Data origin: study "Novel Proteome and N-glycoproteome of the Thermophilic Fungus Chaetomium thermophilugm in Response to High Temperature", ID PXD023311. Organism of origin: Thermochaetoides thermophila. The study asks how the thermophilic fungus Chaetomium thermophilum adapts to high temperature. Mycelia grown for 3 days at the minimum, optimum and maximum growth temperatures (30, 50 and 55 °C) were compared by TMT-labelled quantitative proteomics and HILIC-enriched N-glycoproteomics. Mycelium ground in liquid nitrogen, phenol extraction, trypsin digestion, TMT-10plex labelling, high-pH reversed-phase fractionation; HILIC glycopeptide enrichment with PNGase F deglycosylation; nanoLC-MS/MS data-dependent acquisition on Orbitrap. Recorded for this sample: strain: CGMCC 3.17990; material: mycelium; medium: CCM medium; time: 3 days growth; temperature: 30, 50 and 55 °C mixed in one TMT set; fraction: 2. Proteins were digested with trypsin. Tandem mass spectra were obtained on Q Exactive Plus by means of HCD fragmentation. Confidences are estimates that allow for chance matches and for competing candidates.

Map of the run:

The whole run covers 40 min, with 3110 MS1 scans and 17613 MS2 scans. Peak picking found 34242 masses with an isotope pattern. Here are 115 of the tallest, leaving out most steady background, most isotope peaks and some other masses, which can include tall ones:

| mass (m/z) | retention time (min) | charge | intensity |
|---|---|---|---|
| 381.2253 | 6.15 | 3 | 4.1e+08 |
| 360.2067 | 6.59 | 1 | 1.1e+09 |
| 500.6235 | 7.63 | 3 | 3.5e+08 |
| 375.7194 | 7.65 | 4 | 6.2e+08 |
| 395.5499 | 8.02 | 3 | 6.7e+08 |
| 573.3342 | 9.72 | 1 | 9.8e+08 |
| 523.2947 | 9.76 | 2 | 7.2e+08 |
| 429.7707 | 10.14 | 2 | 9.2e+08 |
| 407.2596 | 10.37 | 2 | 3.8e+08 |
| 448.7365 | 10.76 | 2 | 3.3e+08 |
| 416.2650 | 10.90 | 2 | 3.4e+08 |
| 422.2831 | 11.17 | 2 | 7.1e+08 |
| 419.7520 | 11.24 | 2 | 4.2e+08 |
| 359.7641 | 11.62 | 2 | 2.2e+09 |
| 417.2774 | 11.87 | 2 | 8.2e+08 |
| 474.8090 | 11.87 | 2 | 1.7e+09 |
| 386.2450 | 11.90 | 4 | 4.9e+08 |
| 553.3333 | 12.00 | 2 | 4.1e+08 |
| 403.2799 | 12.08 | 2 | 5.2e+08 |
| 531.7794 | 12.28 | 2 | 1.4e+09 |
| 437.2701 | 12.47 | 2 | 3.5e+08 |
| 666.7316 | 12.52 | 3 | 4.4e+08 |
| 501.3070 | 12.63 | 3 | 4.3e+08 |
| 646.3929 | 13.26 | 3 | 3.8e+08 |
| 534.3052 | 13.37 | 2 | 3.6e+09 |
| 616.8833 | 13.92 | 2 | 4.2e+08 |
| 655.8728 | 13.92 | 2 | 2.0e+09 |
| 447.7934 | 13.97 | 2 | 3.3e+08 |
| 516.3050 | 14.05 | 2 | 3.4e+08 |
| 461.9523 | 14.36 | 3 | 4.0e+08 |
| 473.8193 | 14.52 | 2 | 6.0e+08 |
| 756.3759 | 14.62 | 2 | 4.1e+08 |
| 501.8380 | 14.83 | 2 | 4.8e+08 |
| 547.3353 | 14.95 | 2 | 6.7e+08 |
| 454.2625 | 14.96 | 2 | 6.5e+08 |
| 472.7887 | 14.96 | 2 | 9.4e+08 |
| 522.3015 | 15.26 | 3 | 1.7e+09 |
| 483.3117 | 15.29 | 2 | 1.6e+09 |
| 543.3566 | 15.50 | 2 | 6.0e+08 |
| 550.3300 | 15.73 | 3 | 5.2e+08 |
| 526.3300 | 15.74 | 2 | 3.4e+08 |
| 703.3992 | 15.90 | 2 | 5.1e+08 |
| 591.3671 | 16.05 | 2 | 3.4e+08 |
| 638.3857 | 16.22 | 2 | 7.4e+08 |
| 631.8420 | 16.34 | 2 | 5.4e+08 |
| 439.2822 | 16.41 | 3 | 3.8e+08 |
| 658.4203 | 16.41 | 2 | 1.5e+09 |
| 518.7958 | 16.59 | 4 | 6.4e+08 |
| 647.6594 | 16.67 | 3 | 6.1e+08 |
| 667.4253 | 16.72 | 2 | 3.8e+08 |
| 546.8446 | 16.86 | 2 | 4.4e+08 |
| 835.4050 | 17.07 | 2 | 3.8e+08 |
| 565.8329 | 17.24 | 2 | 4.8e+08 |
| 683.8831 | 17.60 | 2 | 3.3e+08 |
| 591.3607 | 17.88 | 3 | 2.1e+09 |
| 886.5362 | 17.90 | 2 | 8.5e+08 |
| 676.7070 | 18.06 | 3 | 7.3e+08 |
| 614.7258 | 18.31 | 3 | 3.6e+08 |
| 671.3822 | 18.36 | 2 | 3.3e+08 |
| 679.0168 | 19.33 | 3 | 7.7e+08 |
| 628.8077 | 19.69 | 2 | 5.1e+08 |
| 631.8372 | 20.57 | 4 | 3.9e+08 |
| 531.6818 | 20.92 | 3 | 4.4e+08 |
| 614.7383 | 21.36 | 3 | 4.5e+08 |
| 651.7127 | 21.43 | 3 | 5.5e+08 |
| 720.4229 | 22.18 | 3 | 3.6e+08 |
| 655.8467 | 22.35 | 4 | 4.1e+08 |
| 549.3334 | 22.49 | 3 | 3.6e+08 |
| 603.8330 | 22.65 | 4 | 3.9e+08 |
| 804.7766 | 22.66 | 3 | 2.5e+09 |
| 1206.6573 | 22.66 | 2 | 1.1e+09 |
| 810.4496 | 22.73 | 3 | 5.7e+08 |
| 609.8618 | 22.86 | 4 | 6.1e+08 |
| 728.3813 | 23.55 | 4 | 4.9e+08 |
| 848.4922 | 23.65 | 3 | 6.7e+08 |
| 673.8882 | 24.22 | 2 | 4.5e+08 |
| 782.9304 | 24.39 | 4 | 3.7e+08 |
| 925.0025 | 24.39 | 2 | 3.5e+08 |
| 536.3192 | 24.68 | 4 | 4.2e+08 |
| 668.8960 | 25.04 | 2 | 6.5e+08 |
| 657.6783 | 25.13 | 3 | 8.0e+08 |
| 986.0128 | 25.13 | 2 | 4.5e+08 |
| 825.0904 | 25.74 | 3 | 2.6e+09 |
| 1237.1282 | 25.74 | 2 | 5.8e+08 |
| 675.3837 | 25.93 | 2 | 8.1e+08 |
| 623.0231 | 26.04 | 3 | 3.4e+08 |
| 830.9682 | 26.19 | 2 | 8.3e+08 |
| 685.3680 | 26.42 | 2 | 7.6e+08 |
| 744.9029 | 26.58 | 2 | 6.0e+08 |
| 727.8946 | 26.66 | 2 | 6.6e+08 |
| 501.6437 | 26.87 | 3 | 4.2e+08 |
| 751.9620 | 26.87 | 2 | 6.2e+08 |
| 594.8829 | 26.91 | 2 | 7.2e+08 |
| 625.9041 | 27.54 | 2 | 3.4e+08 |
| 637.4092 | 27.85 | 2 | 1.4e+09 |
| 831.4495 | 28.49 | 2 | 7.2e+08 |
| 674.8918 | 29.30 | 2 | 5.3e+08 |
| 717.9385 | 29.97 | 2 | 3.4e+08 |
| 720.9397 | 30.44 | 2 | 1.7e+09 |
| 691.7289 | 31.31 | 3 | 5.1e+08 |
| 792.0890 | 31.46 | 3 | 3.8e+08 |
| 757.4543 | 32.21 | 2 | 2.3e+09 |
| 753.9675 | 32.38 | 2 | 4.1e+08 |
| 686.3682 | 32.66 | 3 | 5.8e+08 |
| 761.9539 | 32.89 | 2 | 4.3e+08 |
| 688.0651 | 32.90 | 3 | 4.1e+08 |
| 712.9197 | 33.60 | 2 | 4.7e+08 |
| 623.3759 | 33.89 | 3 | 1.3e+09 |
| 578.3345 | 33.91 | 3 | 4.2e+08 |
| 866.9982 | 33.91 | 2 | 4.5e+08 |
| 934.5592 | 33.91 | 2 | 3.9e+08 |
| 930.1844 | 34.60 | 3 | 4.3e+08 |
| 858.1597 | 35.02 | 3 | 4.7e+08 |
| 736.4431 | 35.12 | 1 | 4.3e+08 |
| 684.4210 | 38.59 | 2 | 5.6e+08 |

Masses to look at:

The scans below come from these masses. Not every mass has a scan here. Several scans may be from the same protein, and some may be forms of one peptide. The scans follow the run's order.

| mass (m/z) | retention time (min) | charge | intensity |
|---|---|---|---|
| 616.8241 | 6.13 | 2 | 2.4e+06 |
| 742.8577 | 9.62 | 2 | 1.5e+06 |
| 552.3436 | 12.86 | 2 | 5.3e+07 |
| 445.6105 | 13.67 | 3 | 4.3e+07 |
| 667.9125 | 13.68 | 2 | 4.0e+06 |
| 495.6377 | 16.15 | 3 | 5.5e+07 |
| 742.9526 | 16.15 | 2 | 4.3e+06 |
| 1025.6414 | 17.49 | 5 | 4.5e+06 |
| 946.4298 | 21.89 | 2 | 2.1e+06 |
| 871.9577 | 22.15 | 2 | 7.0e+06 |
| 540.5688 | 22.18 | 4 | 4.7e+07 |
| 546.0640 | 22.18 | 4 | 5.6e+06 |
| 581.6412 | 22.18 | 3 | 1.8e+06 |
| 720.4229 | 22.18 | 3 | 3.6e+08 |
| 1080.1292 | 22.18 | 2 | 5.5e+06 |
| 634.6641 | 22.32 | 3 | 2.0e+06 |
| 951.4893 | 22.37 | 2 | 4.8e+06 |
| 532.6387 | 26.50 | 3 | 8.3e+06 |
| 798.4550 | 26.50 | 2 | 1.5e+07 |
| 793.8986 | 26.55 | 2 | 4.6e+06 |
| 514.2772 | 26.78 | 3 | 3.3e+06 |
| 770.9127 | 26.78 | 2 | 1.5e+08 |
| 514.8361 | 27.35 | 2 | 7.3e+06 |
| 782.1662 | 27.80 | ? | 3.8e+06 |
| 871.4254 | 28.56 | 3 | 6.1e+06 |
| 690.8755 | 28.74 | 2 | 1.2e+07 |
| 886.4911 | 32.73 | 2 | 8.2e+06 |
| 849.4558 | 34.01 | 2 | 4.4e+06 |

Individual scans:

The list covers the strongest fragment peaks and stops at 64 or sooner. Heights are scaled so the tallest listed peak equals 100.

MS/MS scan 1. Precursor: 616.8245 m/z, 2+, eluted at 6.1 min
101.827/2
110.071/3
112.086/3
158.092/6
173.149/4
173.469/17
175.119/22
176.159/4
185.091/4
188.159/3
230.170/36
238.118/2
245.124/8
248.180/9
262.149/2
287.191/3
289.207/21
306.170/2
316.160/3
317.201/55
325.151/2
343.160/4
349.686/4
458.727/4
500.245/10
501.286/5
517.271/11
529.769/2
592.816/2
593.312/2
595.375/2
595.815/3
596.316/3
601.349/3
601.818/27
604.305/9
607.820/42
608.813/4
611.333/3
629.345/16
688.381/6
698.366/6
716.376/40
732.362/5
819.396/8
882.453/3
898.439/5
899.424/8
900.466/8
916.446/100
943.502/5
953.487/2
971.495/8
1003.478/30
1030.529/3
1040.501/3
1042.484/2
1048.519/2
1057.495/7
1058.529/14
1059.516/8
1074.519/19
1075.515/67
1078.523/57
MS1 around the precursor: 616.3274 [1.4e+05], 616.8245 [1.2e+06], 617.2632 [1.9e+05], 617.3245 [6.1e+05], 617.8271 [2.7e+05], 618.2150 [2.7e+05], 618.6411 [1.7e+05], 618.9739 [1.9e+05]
Proposed sequence: (+229.16)-SPSQSPSASR, probability 99%
Peak assignments:
ion	m/z
y1	175.12
y2	262.15
y5	517.27
y6	604.31
y7	732.36
y8	819.40
y9	916.45
y9++	458.73
b1	317.20
b3	501.29
b4	629.35
b5	716.38
b7	900.47
b8	971.50
b9	1058.53
y1-NH3	158.09
y2-NH3	245.12
y3-NH3	316.16
y5-NH3	500.25
y9-H2O	898.44
y9-NH3	899.42
b4-H2O	611.33
b5-H2O	698.37
b7-H2O	882.45
b8-H2O	953.49
a1	289.21
a4	601.35
a5	688.38
a8	943.50
a9	1030.53
p-H2O++	607.82
int PS	185.09
int SPSA	343.16
R-NH3 immonium	112.09
whole tag	230.17

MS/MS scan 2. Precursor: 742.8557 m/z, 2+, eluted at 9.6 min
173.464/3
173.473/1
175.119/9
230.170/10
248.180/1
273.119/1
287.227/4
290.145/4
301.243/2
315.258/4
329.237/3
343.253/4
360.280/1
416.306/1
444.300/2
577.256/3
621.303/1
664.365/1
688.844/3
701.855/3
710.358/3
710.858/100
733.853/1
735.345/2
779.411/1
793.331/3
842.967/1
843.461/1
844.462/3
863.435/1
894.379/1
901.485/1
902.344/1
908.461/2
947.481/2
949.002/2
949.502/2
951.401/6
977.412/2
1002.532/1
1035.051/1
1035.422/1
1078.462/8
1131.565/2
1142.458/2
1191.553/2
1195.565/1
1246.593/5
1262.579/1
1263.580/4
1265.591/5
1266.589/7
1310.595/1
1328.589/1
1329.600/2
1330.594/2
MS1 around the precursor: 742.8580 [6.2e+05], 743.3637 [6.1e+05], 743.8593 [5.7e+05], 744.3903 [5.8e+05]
Proposed sequence: (+229.16)-ITM(+15.99)TSEGTEDR, probability 99%
Peak assignments:
ion	m/z
y1	175.12
y2	290.15
y5	577.26
y7	793.33
y8	894.38
y10	1142.46
b1	343.25
b2	444.30
b5	779.41
b6	908.46
b9	1195.57
b10	1310.60
y2-NH3	273.12
y9-CH4SO	977.41
y10-CH4SO	1078.46
b6-CH4SO	844.46
b7-CH4SO	901.49
b8-CH4SO	1002.53
b9-CH4SO	1131.57
b10-CH4SO	1246.59
a1	315.26
a2	416.31
p-CH4SO++	710.86
p-H2O++	733.85
whole tag	230.17

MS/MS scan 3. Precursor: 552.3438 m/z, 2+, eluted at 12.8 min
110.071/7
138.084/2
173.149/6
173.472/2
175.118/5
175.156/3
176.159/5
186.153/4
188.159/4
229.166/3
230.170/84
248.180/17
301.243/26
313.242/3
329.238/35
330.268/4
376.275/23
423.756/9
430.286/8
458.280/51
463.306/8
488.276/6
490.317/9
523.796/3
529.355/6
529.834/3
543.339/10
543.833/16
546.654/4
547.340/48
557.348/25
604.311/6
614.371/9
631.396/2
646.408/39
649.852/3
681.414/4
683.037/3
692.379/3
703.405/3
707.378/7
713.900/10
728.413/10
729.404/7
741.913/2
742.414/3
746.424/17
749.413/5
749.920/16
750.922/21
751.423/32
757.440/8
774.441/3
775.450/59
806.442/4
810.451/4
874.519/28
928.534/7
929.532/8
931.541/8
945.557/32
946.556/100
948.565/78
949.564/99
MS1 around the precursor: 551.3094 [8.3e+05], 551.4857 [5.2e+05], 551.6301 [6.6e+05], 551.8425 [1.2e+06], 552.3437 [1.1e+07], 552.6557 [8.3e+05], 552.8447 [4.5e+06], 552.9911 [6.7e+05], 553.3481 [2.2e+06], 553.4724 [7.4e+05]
Proposed sequence: (+229.16)-VDLGGGK(+229.16), probability 75%; none of these, probability 25%
Peak assignments:
ion	m/z
y1	376.28
y3	490.32
y4	547.34
y6	775.45
b1	329.24
b3	557.35
b4	614.37
b6	728.41
y6-H2O	757.44
a1	301.24
a3	529.36
p-H2O++	543.34
p-NH3++	543.83
whole tag	230.17

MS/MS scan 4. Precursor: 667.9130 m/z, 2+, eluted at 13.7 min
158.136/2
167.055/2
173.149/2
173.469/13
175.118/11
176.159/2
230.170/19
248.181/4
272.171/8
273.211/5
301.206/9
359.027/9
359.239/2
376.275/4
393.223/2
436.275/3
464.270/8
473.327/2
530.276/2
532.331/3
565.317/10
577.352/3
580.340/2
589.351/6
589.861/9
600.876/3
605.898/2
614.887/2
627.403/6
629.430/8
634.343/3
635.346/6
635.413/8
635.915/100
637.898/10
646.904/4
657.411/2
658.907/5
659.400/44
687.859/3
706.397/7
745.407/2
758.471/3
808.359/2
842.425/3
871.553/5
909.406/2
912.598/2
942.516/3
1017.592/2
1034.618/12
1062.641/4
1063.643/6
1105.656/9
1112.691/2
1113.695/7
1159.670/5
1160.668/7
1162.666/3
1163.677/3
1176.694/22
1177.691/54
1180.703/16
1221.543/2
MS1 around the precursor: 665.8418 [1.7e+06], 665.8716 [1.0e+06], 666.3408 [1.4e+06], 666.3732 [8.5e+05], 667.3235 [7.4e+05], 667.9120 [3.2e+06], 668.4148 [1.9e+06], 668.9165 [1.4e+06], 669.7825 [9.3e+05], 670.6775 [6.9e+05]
Proposed sequence: (+229.16)-AYLEK(+229.16)PR, probability 99%
Peak assignments:
ion	m/z
y1	175.12
y2	272.17
y3	629.43
y4	758.47
y5	871.55
y5++	436.28
y6	1034.62
b1	301.21
b2	464.27
b3	577.35
b4	706.40
b5	1063.64
b5++	532.33
y6-NH3	1017.59
a1	273.21
p-H2O++	658.91
p-NH3++	659.40
whole tag	230.17

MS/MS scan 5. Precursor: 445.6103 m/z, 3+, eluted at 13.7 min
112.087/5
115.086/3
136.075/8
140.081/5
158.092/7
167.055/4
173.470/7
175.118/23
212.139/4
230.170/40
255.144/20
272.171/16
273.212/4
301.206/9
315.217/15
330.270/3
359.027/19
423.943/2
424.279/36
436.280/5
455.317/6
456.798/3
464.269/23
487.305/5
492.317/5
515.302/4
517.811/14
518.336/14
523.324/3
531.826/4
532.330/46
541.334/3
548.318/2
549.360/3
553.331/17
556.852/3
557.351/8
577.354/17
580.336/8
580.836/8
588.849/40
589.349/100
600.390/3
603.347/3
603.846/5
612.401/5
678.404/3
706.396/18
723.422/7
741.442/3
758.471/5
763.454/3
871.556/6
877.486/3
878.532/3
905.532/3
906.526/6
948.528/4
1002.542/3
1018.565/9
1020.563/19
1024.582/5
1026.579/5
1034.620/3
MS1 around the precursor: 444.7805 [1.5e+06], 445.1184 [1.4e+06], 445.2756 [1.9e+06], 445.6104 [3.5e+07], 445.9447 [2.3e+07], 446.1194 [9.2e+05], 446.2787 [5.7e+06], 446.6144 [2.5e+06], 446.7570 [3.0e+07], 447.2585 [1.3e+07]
The same neutral mass as scan 4, in a different charge state and at about the same time. The peaks in common include scan 4's b4, b5++, y1, y2, y4, y5, y5++ and y6.
Proposed sequence: (+229.16)-AYLEK(+229.16)PR, probability 99%
Peak assignments:
ion	m/z
y1	175.12
y2	272.17
y3++	315.22
y4	758.47
y5	871.56
y5++	436.28
y6	1034.62
y6++	517.81
b1	301.21
b2	464.27
b3	577.35
b4	706.40
b5++	532.33
y1-NH3	158.09
y2-NH3	255.14
y3-NH3	612.40
y4-NH3	741.44
b5-H2O++	523.32
a1	273.21
a3	549.36
a4	678.40
int LEK(+229.16)	600.39
int YLEK(+229.16)	763.45
R-NH3 immonium	112.09
Y immonium	136.08
whole tag	230.17

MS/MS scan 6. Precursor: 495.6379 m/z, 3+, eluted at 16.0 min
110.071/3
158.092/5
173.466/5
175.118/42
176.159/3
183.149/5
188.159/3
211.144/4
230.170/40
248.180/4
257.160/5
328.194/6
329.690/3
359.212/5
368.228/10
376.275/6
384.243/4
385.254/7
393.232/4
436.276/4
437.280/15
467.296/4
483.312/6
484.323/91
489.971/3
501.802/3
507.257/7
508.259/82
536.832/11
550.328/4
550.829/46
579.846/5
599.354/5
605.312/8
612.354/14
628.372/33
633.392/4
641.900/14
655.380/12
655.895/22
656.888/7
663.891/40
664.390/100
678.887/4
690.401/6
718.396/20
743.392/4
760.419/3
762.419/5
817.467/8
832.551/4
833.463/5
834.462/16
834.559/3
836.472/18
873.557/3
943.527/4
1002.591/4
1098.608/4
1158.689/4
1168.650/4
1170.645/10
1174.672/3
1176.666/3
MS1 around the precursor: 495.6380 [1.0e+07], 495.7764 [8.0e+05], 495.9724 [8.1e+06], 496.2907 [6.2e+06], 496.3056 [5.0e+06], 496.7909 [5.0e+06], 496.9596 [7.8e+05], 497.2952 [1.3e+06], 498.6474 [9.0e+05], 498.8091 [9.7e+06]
Proposed sequence: (+229.16)-PGVEMK(+229.16)PLR, probability 99%
Peak assignments:
ion	m/z
y1	175.12
y3	385.25
y5	873.56
y5++	437.28
y6	1002.59
y6++	501.80
y8	1158.69
y8++	579.85
b2	384.24
b3	483.31
b4	612.35
b5	743.39
b6++	550.83
b7++	599.35
b8++	655.90
y1-NH3	158.09
y3-NH3	368.23
whole tag	230.17

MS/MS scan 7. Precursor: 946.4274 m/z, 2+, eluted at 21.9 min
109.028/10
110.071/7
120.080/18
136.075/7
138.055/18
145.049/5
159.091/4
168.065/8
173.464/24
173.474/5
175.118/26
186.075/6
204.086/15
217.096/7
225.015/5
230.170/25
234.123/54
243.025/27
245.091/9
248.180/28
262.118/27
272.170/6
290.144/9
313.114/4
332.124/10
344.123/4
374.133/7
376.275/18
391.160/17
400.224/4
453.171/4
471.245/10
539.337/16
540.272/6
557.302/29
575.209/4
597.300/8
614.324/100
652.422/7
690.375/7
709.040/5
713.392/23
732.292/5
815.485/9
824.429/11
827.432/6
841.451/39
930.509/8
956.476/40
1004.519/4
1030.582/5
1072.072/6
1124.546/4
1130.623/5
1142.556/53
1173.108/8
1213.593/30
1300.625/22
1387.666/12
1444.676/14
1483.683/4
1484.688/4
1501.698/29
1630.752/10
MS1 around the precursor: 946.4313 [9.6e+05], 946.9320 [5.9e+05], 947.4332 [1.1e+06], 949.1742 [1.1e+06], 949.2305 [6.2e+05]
Proposed sequence: NFEGGSSAWDQVGPGIDR, probability 99%
Peak assignments:
ion	m/z
y1	175.12
y2	290.14
y5	557.30
y6	614.32
y7	713.39
y8	841.45
y9	956.48
y10	1142.56
y11	1213.59
y12	1300.63
y13	1387.67
y14	1444.68
y15	1501.70
y16	1630.75
b2	262.12
b3	391.16
y5-NH3	540.27
y6-NH3	597.30
y8-NH3	824.43
y10-H2O	1124.55
y15-H2O	1483.68
b2-NH3	245.09
b3-NH3	374.13
b6-NH3	575.21
b8-H2O	732.29
a2	234.12
F immonium	120.08
W immonium	159.09
y15-H2O isotope	1484.69

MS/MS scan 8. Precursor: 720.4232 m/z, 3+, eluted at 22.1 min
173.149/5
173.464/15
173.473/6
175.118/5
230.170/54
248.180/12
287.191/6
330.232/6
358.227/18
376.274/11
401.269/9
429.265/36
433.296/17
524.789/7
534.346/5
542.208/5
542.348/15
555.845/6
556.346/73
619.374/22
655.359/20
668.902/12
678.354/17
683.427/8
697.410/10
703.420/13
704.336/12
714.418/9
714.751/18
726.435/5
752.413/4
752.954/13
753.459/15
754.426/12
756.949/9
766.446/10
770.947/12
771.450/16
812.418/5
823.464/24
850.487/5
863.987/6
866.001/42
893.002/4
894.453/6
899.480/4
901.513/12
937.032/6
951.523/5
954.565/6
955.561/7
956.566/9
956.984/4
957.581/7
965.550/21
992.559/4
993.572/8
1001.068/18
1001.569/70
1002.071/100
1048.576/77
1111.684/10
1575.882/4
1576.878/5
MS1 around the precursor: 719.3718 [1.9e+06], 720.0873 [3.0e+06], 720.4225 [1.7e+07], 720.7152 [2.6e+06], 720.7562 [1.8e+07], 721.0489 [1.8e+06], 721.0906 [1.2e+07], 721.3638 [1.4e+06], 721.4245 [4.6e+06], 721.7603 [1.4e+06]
Proposed sequence: (+229.16)-GAAPEVK(+229.16)PQGFWGK(+229.16), probability 99%
Peak assignments:
ion	m/z
y1	376.27
y2	433.30
y3	619.37
y4	766.45
y5	823.46
y6	951.52
y7	1048.58
y7++	524.79
y8++	703.42
y9++	752.95
y11++	866.00
y12++	901.51
y13++	937.03
b1	287.19
b2	358.23
b3	429.27
b5	655.36
b6	754.43
b7	1111.68
b7++	556.35
b9++	668.90
b10++	697.41
b11++	770.95
b12++	863.99
y12-NH3++	893.00
a2	330.23
a3	401.27
a6	726.44
p-H2O+++	714.42
p-NH3+++	714.75
int PEVK(+229.16)	683.43
whole tag	230.17
y9++ isotope	753.46
b11++ isotope	771.45

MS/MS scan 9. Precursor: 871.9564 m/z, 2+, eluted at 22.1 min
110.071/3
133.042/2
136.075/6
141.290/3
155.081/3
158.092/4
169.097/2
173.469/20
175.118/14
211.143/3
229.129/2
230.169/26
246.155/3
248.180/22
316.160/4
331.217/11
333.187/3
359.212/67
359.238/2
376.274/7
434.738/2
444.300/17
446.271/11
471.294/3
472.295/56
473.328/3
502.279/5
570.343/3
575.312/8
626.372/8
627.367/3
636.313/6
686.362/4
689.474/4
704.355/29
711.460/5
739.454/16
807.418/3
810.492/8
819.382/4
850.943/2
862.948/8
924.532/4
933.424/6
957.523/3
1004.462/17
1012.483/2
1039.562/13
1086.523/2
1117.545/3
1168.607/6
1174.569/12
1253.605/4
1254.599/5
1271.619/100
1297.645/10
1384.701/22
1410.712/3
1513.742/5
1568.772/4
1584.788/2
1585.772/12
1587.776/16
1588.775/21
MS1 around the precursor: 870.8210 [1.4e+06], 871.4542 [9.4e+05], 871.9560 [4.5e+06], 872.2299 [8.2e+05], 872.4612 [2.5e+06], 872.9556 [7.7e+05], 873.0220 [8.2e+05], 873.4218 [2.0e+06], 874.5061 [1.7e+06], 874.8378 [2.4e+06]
Proposed sequence: (+229.16)-ELPGIANDEELSAR, probability 99%
Peak assignments:
ion	m/z
y1	175.12
y2	246.16
y3	333.19
y4	446.27
y5	575.31
y6	704.36
y7	819.38
y8	933.42
y9	1004.46
y10	1117.55
y11	1174.57
y12	1271.62
y12++	636.31
y13	1384.70
b1	359.21
b2	472.30
b4	626.37
b5	739.45
b6	810.49
b7	924.53
b8	1039.56
b9	1168.61
b10	1297.65
y1-NH3	158.09
y2-NH3	229.13
y3-NH3	316.16
y12-H2O	1253.61
y12-NH3	1254.60
a1	331.22
a2	444.30
a5	711.46
p-H2O++	862.95
int PG	155.08
int LP	211.14
whole tag	230.17

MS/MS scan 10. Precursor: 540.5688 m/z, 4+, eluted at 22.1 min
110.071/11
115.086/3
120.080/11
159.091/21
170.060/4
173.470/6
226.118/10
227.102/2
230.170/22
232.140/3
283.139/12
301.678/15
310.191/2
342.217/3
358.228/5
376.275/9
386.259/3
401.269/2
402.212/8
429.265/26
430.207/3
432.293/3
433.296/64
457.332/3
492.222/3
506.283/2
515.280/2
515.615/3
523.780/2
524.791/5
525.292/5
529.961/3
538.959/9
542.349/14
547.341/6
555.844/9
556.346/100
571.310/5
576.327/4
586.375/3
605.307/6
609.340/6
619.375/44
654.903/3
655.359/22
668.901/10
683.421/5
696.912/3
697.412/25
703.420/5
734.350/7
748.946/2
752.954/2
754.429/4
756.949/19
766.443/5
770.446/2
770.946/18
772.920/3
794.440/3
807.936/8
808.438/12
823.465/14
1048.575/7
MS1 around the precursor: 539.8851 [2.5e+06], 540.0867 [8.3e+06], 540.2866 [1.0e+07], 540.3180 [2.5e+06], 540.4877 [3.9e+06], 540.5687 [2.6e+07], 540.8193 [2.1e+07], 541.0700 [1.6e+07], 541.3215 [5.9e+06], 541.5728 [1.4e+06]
The same neutral mass as scan 8, at another charge and at about the same time. Shared peaks include that scan's y2, y3, y4, y5, y7, y7++, y8++ and y9++.
Proposed sequence: (+229.16)-GAAPEVK(+229.16)PQGFWGK(+229.16), probability 99%
Peak assignments:
ion	m/z
y1	376.28
y2	433.30
y3	619.38
y3++	310.19
y4	766.44
y5	823.47
y7	1048.58
y7++	524.79
y8++	703.42
y9++	752.95
b2	358.23
b3	429.27
b5	655.36
b6	754.43
b7++	556.35
b9++	668.90
b10++	697.41
b11++	770.95
y3-NH3++	301.68
b7-H2O++	547.34
a3	401.27
int PQ	226.12
int PE	227.10
int PQG	283.14
int PQGF	430.21
int VK(+229.16)	457.33
int EVK(+229.16)	586.38
F immonium	120.08
W immonium	159.09
whole tag	230.17
y7++ isotope	525.29

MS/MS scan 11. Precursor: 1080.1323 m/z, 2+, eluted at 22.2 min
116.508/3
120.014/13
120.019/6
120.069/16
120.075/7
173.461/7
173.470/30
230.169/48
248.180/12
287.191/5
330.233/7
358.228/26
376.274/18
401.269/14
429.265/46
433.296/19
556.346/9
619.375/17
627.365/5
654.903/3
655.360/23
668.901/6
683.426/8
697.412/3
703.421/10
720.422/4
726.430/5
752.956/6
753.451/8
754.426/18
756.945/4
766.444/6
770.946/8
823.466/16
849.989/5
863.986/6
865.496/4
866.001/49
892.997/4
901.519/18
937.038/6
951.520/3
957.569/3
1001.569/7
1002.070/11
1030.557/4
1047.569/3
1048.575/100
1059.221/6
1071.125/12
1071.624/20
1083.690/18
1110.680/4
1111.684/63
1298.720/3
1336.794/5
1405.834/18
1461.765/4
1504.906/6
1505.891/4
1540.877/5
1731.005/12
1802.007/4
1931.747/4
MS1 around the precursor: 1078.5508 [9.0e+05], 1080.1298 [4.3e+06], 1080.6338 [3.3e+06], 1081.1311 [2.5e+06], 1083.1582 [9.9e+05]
Same neutral mass as scan 8, in a different charge state and at about the same time. The peaks in common include that scan's y5, y6, y7, y8++, y9++, y11++, y12++ and y13++.
Proposed sequence: (+229.16)-GAAPEVK(+229.16)PQGFWGK(+229.16), probability 99%
Peak assignments:
ion	m/z
y1	376.27
y2	433.30
y3	619.38
y4	766.44
y5	823.47
y6	951.52
y7	1048.58
y8	1405.83
y8++	703.42
y9	1504.91
y9++	752.96
y11	1731.01
y11++	866.00
y12++	901.52
y13++	937.04
b1	287.19
b2	358.23
b3	429.27
b5	655.36
b6	754.43
b7	1111.68
b7++	556.35
b9	1336.79
b9++	668.90
b10++	697.41
b11	1540.88
b11++	770.95
b12++	863.99
a2	330.23
a3	401.27
a5	627.37
a6	726.43
a7	1083.69
p-H2O++	1071.13
p-NH3++	1071.62
int PEVK(+229.16)	683.43
whole tag	230.17
y9++ isotope	753.45

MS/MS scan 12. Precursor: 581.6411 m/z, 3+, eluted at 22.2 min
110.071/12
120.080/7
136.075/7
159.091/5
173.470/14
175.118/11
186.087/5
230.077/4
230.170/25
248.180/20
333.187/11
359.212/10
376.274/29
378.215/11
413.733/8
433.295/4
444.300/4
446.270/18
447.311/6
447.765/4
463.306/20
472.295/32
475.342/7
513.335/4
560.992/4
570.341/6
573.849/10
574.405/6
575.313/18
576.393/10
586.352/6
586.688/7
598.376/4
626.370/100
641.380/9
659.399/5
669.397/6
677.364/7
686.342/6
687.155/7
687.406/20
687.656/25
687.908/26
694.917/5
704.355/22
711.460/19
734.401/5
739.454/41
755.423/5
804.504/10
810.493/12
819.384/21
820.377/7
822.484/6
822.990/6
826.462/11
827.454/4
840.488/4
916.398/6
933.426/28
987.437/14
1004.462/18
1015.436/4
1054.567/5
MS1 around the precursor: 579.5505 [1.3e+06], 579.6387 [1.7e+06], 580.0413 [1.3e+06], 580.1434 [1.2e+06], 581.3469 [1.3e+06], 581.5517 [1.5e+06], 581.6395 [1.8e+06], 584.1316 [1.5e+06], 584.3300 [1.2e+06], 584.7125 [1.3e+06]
Same neutral mass as scan 9, at another charge and at about the same time. The peaks in common include scan 9's y1, y3, y4, y5, y6, y7, y8 and y9.
Proposed sequence: (+229.16)-ELPGIANDEELSAR, probability 99%
Peak assignments:
ion	m/z
y1	175.12
y3	333.19
y4	446.27
y5	575.31
y6	704.36
y7	819.38
y8	933.43
y9	1004.46
b1	359.21
b2	472.30
b4	626.37
b5	739.45
b6	810.49
y6-H2O	686.34
y8-NH3	916.40
y9-NH3	987.44
a2	444.30
a4	598.38
a5	711.46
int AN	186.09
int ND	230.08
whole tag	230.17

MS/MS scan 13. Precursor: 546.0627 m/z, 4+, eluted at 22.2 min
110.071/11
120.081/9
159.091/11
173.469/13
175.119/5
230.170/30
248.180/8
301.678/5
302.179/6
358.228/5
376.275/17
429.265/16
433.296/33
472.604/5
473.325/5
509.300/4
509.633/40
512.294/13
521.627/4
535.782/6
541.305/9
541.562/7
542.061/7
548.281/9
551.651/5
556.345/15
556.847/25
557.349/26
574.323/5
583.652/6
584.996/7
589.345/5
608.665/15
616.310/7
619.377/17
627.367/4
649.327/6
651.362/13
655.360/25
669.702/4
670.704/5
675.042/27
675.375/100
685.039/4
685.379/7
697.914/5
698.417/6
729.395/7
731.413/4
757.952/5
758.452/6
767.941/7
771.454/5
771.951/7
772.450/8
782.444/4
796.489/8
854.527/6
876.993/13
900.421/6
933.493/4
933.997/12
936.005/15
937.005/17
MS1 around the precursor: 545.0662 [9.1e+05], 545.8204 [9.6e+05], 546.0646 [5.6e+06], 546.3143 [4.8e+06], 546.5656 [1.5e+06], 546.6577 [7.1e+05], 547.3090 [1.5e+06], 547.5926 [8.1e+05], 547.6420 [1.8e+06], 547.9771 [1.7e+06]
Proposed sequence: no peptide assigned

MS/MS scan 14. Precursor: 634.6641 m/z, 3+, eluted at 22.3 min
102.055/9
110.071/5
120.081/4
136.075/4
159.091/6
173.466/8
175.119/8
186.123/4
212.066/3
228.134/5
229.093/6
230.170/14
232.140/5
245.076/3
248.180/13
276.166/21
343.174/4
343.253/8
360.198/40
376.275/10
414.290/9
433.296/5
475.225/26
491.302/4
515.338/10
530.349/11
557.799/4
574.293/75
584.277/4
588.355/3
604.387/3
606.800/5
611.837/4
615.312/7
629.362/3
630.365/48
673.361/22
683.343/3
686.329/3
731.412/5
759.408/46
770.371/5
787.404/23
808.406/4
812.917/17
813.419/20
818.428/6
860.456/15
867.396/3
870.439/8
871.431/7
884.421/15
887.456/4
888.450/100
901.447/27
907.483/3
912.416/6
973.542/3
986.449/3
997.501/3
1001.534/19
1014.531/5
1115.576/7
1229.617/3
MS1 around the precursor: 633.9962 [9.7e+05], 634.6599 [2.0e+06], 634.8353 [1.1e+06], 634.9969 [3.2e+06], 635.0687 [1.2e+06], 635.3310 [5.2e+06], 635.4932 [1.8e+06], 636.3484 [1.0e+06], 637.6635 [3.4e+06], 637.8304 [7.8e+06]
Proposed sequence: (+229.16)-IATDEELNNVVDQGR, probability 99%
Peak assignments:
ion	m/z
y1	175.12
y2	232.14
y3	360.20
y4	475.23
y5	574.29
y6	673.36
y7	787.40
y8	901.45
y9	1014.53
b1	343.25
b2	414.29
b3	515.34
b4	630.37
b5	759.41
b6	888.45
b7	1001.53
b8	1115.58
b9	1229.62
y3-NH3	343.17
y7-NH3	770.37
y8-NH3	884.42
y9-NH3	997.50
b6-H2O	870.44
a5	731.41
a6	860.46
a7	973.54
int LN	228.13
int NN	229.09
int DE	245.08
E immonium	102.06
whole tag	230.17

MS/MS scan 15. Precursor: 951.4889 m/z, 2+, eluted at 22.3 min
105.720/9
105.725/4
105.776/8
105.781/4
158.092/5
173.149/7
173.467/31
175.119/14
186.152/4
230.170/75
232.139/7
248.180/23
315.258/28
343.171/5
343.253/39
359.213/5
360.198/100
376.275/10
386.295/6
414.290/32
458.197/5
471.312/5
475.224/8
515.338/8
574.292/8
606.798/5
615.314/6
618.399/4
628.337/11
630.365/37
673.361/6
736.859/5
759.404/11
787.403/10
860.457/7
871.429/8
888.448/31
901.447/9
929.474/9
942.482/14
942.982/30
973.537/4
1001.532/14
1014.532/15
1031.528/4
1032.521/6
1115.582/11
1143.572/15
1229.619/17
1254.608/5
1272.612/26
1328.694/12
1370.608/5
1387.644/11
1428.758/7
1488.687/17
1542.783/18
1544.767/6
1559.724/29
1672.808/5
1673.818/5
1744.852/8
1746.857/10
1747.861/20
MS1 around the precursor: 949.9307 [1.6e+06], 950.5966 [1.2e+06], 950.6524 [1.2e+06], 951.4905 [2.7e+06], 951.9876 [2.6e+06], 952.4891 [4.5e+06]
Same neutral mass as scan 14, in a different charge state and at about the same time. Shared peaks include scan 14's y2, y3, y4, y5, y6, y7, y8 and y9.
Proposed sequence: (+229.16)-IATDEELNNVVDQGR, probability 99%
Peak assignments:
ion	m/z
y1	175.12
y2	232.14
y3	360.20
y4	475.22
y5	574.29
y6	673.36
y7	787.40
y8	901.45
y9	1014.53
y10	1143.57
y11	1272.61
y12	1387.64
y13	1488.69
y14	1559.72
b1	343.25
b2	414.29
b3	515.34
b4	630.37
b5	759.40
b6	888.45
b7	1001.53
b8	1115.58
b9	1229.62
b10	1328.69
b12	1542.78
y1-NH3	158.09
y3-NH3	343.17
y4-NH3	458.20
y11-H2O	1254.61
y12-NH3	1370.61
a1	315.26
a2	386.30
a6	860.46
a7	973.54
p-H2O++	942.48
p-NH3++	942.98
whole tag	230.17

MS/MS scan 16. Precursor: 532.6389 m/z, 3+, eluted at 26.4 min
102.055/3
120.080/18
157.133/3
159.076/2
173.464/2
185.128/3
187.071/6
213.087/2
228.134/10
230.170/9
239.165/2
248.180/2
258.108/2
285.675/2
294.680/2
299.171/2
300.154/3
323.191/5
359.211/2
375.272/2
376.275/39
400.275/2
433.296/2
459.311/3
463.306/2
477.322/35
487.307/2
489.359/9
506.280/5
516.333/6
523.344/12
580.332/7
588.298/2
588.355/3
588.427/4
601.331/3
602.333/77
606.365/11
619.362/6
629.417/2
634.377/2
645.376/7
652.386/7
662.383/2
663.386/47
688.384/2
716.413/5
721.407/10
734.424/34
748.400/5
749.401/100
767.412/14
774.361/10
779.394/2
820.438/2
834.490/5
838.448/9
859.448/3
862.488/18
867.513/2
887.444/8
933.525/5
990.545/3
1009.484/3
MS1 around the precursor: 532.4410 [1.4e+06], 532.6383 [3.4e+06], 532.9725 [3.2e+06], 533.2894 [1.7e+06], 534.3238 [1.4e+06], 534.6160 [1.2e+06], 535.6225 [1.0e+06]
Proposed sequence: (+229.16)-GLSDFIAGETK(+229.16), probability 99%
Peak assignments:
ion	m/z
y1	376.28
y2	477.32
y2++	239.17
y3	606.37
y4	663.39
y5	734.42
b2	400.28
b3	487.31
b4	602.33
b5	749.40
b6	862.49
b7	933.53
b8	990.55
y3-H2O	588.36
y3-H2O++	294.68
y4-H2O	645.38
y4-H2O++	323.19
y5-H2O	716.41
a3	459.31
a5	721.41
a6	834.49
int IA-CO	157.13
int GE-CO	159.08
int IA	185.13
int GE	187.07
int AGE	258.11
E immonium	102.06
F immonium	120.08
whole tag	230.17

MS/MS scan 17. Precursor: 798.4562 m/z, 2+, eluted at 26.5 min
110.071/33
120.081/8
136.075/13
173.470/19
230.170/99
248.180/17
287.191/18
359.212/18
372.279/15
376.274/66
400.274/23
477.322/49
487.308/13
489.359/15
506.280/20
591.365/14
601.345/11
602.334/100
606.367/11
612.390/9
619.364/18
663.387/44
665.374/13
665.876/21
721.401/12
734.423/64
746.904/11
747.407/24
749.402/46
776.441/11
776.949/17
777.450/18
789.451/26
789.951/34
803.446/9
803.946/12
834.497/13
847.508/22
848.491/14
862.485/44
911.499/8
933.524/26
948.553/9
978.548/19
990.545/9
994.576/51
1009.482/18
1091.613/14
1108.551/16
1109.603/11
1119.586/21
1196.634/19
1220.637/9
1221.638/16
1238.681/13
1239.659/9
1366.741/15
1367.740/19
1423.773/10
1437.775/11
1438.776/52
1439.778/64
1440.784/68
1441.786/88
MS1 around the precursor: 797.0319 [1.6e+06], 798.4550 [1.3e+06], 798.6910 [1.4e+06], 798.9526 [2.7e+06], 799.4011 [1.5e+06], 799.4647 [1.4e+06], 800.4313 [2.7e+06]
Same neutral mass as scan 16, at another charge and at about the same time. Shared peaks include that scan's b6, b7, b8, y1, y2, y3, y4 and y5.
Proposed sequence: (+229.16)-GLSDFIAGETK(+229.16), probability 99%
Peak assignments:
ion	m/z
y1	376.27
y2	477.32
y3	606.37
y4	663.39
y5	734.42
y6	847.51
y7	994.58
y8	1109.60
y9	1196.63
b1	287.19
b2	400.27
b3	487.31
b4	602.33
b5	749.40
b6	862.49
b7	933.52
b8	990.55
b9	1119.59
b10	1220.64
a2	372.28
a6	834.50
p-H2O++	789.45
F immonium	120.08
whole tag	230.17
p-H2O++ isotope	789.95

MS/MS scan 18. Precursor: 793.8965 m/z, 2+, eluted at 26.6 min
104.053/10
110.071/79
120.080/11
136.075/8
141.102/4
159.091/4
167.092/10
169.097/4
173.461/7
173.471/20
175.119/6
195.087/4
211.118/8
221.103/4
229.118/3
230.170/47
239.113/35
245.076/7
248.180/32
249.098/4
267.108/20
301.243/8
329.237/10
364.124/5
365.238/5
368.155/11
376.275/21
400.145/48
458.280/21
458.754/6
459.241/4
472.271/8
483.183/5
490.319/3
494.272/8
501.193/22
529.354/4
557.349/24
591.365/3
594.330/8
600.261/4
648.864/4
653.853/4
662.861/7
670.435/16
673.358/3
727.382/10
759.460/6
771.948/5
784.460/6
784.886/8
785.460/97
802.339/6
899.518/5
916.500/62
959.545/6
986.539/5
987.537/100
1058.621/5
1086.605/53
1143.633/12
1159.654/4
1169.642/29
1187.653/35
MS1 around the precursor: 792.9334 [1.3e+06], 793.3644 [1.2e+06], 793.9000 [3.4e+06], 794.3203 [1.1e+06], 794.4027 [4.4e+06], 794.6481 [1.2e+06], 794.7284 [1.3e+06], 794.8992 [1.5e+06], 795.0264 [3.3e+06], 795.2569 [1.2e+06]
Proposed sequence: (+229.16)-VEVLDMAVTHED, probability 99%
Peak assignments:
ion	m/z
y3	400.15
y4	501.19
y5	600.26
y7	802.34
b1	329.24
b2	458.28
b3	557.35
b4	670.44
b5	785.46
b6	916.50
b7	987.54
b8	1086.61
b9	1187.65
b10++	662.86
b11++	727.38
y2-H2O	245.08
y4-H2O	483.18
b9-H2O	1169.64
b10-H2O++	653.85
a1	301.24
a3	529.35
a7	959.55
a9	1159.65
int TH-CO	211.12
int TH-H2O	221.10
int EV	229.12
int TH	239.11
int HE-H2O	249.10
int HE	267.11
int THE	368.16
M immonium	104.05
H immonium	110.07
whole tag	230.17

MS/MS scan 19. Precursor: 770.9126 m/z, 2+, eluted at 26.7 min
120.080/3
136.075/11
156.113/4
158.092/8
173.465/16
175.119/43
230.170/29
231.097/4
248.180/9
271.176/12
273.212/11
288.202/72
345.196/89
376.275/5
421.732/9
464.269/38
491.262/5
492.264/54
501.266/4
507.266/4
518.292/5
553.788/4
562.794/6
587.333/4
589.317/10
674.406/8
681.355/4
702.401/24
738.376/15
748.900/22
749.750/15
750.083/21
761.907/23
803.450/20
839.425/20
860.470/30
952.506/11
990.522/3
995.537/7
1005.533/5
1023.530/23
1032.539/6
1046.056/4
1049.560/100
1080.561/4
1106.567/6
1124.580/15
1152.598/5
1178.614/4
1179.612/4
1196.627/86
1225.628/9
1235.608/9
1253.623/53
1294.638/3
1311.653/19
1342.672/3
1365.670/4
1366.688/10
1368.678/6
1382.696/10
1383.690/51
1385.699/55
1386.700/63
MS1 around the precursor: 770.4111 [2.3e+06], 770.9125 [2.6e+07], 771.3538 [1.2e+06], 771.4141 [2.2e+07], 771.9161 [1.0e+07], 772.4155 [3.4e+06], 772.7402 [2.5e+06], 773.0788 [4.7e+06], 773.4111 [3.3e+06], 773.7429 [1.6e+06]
Proposed sequence: (+229.16)-DFPLTGYTEIR, probability 99%
Peak assignments:
ion	m/z
y1	175.12
y2	288.20
y4	518.29
y5	681.36
y6	738.38
y7	839.43
y8	952.51
y9	1049.56
y10	1196.63
b1	345.20
b2	492.26
b3	589.32
b4	702.40
b5	803.45
b6	860.47
b7	1023.53
b8	1124.58
b9	1253.62
y1-NH3	158.09
y2-NH3	271.18
y4-NH3	501.27
y9-NH3	1032.54
y10-H2O	1178.61
y10-NH3	1179.61
b8-H2O	1106.57
b9-H2O	1235.61
a2	464.27
a4	674.41
a7	995.54
a9	1225.63
p-H2O++	761.91
int TE	231.10
F immonium	120.08
Y immonium	136.08
whole tag	230.17

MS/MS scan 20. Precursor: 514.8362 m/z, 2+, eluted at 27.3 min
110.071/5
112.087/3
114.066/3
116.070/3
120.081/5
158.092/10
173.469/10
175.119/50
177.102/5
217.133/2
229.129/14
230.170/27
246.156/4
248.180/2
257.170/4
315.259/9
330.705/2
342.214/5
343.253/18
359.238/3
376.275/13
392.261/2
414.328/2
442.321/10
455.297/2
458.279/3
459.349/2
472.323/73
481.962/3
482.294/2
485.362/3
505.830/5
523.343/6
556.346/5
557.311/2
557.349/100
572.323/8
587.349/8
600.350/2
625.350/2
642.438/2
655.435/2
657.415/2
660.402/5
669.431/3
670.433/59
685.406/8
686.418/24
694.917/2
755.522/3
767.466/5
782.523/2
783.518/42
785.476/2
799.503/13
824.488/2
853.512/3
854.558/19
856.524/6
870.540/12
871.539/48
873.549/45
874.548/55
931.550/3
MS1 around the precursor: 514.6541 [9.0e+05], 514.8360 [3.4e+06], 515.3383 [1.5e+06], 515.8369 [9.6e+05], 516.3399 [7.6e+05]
Proposed sequence: (+229.16)-LVDILAR, probability 99%
Peak assignments:
ion	m/z
y1	175.12
y2	246.16
y3	359.24
y4	472.32
y5	587.35
y6	686.42
b1	343.25
b2	442.32
b3	557.35
b4	670.43
b5	783.52
b6	854.56
y1-NH3	158.09
y2-NH3	229.13
y3-NH3	342.21
y4-NH3	455.30
a1	315.26
a2	414.33
a4	642.44
a5	755.52
p-H2O++	505.83
R-NH3 immonium	112.09
whole tag	230.17

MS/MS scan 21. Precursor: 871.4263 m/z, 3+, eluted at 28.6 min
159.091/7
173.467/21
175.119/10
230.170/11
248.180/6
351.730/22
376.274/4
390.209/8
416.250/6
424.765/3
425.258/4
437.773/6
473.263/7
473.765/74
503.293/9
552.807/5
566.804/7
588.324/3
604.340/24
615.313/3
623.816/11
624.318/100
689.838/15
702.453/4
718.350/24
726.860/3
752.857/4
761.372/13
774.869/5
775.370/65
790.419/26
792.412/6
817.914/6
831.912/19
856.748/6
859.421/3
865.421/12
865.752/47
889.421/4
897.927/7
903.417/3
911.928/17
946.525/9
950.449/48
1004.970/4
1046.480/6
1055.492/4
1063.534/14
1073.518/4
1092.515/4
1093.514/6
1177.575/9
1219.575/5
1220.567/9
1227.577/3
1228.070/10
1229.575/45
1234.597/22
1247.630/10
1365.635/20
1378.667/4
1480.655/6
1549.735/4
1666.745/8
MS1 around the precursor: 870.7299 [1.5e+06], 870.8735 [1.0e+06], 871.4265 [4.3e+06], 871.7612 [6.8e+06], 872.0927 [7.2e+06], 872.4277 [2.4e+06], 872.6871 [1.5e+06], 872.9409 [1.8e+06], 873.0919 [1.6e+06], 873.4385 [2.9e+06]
Proposed sequence: (+229.16)-K(+229.16)DEDWDMGNIC(+57.02)WTLTNR, probability 99%
Peak assignments:
ion	m/z
y1	175.12
y3	390.21
y4	503.29
y5	604.34
y6	790.42
y7	950.45
y8	1063.53
y9	1177.58
y10	1234.60
y11	1365.64
y12	1480.66
y13	1666.75
b2	702.45
b2++	351.73
b3++	416.25
b4	946.53
b4++	473.77
b5++	566.80
b6	1247.63
b6++	624.32
b7	1378.67
b7++	689.84
b8++	718.35
b9	1549.74
b9++	775.37
b10++	831.91
b11++	911.93
b12++	1004.97
b13++	1055.49
b16++	1219.58
b6-H2O++	615.31
b11-NH3++	903.42
b13-H2O++	1046.48
p-H2O+++	865.42
p-NH3+++	865.75
W immonium	159.09
whole tag	230.17

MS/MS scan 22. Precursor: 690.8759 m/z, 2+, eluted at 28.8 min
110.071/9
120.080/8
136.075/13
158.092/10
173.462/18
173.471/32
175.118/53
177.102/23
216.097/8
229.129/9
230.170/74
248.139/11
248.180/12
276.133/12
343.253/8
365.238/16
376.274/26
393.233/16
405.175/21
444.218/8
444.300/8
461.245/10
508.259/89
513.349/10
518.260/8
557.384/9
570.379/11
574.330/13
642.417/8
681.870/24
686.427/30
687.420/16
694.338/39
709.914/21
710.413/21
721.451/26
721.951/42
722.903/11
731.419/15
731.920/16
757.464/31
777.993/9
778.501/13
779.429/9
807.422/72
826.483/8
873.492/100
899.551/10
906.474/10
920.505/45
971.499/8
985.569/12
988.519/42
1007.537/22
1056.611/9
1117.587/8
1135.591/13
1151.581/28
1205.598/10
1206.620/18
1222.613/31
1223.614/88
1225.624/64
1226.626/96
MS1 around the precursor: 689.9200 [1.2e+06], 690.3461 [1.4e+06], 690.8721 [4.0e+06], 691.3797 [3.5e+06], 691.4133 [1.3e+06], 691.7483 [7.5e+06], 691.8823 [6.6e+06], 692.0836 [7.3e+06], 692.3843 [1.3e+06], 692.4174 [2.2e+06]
Proposed sequence: (+229.16)-YDWLLSQAR, probability 99%
Peak assignments:
ion	m/z
y1	175.12
y4	461.25
y5	574.33
y6	687.42
y7	873.49
y8	988.52
b1	393.23
b2	508.26
b3	694.34
b4	807.42
b5	920.51
b6	1007.54
b7	1135.59
y1-NH3	158.09
y2-NH3	229.13
y4-NH3	444.22
y8-NH3	971.50
b7-H2O	1117.59
a1	365.24
a4	779.43
p-H2O++	681.87
int SQ	216.10
Y immonium	136.08
whole tag	230.17

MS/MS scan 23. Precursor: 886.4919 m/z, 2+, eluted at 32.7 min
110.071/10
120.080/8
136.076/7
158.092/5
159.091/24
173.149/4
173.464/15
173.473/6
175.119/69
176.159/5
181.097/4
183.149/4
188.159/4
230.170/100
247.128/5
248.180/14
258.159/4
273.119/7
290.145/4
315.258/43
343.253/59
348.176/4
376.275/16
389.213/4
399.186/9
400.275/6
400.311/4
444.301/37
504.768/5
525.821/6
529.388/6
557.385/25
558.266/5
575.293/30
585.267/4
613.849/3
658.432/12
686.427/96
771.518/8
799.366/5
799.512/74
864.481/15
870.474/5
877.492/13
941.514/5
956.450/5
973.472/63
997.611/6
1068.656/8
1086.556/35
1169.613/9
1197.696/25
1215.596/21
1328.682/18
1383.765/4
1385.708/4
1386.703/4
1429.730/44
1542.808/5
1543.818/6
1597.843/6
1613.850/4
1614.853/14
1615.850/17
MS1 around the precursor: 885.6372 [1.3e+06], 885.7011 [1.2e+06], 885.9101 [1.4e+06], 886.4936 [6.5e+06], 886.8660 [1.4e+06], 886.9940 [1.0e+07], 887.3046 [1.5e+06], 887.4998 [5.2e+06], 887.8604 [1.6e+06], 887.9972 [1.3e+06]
Proposed sequence: (+229.16)-ITLELPTAEWVDR, probability 99%
Peak assignments:
ion	m/z
y1	175.12
y2	290.15
y3	389.21
y4	575.29
y8	973.47
y9	1086.56
y10	1215.60
y11	1328.68
y12	1429.73
b1	343.25
b2	444.30
b3	557.39
b4	686.43
b5	799.51
b7	997.61
b8	1068.66
b9	1197.70
b10	1383.77
y1-NH3	158.09
y2-NH3	273.12
y4-NH3	558.27
y8-NH3	956.45
a1	315.26
a3	529.39
a4	658.43
a5	771.52
p-H2O++	877.49
int PTAE	399.19
int PTAEW	585.27
W immonium	159.09
whole tag	230.17

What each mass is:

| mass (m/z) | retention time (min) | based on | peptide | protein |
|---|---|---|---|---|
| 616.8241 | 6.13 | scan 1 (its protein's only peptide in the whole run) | (+229.16)-SPSQSPSASR | Phosphoglycerate mutase-like protein (G0S6R6) (rests on one peptide) |
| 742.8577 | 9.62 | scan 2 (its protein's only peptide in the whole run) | (+229.16)-ITM(+15.99)TSEGTEDR | Uncharacterized protein (G0S7M3) (rests on one peptide) |
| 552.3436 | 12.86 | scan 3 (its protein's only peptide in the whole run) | (+229.16)-VDLGGGK(+229.16) (uncertain) | Uncharacterized protein (G0SFC4), if the peptide is right (rests on one peptide) |
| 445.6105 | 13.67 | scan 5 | (+229.16)-AYLEK(+229.16)PR | Phospho-2-dehydro-3-deoxyheptonate aldolase (G0S988) |
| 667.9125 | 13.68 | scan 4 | (+229.16)-AYLEK(+229.16)PR | Phospho-2-dehydro-3-deoxyheptonate aldolase (G0S988) |
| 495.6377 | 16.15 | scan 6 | (+229.16)-PGVEMK(+229.16)PLR | Phospho-2-dehydro-3-deoxyheptonate aldolase (G0S988) |
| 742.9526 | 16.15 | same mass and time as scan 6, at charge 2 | (+229.16)-PGVEMK(+229.16)PLR | Phospho-2-dehydro-3-deoxyheptonate aldolase (G0S988) |
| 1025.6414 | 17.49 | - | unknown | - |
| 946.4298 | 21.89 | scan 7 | NFEGGSSAWDQVGPGIDR | NADH-ubiquinone oxidoreductase 30.4 kDa subunit-like protein (G0S8U1) |
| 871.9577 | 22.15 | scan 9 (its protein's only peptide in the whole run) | (+229.16)-ELPGIANDEELSAR | Signal recognition particle subunit SRP68 (G0S5V2) (rests on one peptide) |
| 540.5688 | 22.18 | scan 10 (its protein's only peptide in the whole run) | (+229.16)-GAAPEVK(+229.16)PQGFWGK(+229.16) | ATP synthase f chain-like protein (G0S3Y6) (rests on one peptide) |
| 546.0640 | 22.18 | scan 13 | unknown | - |
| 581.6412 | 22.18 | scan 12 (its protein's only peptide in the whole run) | (+229.16)-ELPGIANDEELSAR | Signal recognition particle subunit SRP68 (G0S5V2) (rests on one peptide) |
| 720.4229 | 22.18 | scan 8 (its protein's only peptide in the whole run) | (+229.16)-GAAPEVK(+229.16)PQGFWGK(+229.16) | ATP synthase f chain-like protein (G0S3Y6) (rests on one peptide) |
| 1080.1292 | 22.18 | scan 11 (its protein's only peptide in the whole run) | (+229.16)-GAAPEVK(+229.16)PQGFWGK(+229.16) | ATP synthase f chain-like protein (G0S3Y6) (rests on one peptide) |
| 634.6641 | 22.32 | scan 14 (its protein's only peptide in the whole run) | (+229.16)-IATDEELNNVVDQGR | Alkaline phosphatase (G0RZ10) (rests on one peptide) |
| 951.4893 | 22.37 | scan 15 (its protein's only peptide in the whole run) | (+229.16)-IATDEELNNVVDQGR | Alkaline phosphatase (G0RZ10) (rests on one peptide) |
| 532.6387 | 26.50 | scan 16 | (+229.16)-GLSDFIAGETK(+229.16) | Ribosome maturation protein SDO1 (G0S6J6) |
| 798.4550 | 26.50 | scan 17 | (+229.16)-GLSDFIAGETK(+229.16) | Ribosome maturation protein SDO1 (G0S6J6) |
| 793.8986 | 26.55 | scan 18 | (+229.16)-VEVLDMAVTHED | Ribosome maturation protein SDO1 (G0S6J6) |
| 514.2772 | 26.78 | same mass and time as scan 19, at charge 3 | (+229.16)-DFPLTGYTEIR | NADH-ubiquinone oxidoreductase 30.4 kDa subunit-like protein (G0S8U1) |
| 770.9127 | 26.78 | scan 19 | (+229.16)-DFPLTGYTEIR | NADH-ubiquinone oxidoreductase 30.4 kDa subunit-like protein (G0S8U1) |
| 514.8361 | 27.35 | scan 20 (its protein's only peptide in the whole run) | (+229.16)-LVDILAR | MIOS-like alpha-solenoid domain-containing protein (G0S5Z2) (rests on one peptide) |
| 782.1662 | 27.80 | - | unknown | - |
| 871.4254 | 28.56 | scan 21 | (+229.16)-K(+229.16)DEDWDMGNIC(+57.02)WTLTNR | 1,4-alpha-glucan-branching enzyme (G0RYC8) |
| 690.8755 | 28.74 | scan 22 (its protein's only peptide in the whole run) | (+229.16)-YDWLLSQAR | Putative phosphatidylinositol transporter protein (G0SHD5) (rests on one peptide) |
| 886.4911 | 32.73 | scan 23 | (+229.16)-ITLELPTAEWVDR | 1,4-alpha-glucan-branching enzyme (G0RYC8) |
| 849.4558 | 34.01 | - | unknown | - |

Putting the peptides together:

- Scans 4, 5 and 6: 2 peptides of Phospho-2-dehydro-3-deoxyheptonate aldolase (CTHT_0044960, G0S988, Chaetomium thermophilum). These scans cover residues 2-10 and 99-105 of its 377 residues.
- Scans 7 and 19: 2 peptides of NADH-ubiquinone oxidoreductase 30.4 kDa subunit-like protein (CTHT_0043400, G0S8U1, Chaetomium thermophilum). These scans cover residues 225-235 and 256-273 of its 293 residues.
- Scans 16, 17 and 18: 2 peptides of Ribosome maturation protein SDO1 (CTHT_0026450, G0S6J6, Chaetomium thermophilum). These scans cover residues 324-334 and 339-350 of its 350 residues.
- Scans 21 and 23: 2 peptides of 1,4-alpha-glucan-branching enzyme (CTHT_0006230, G0RYC8, Chaetomium thermophilum). These scans cover residues 151-163 and 461-477 of its 716 residues.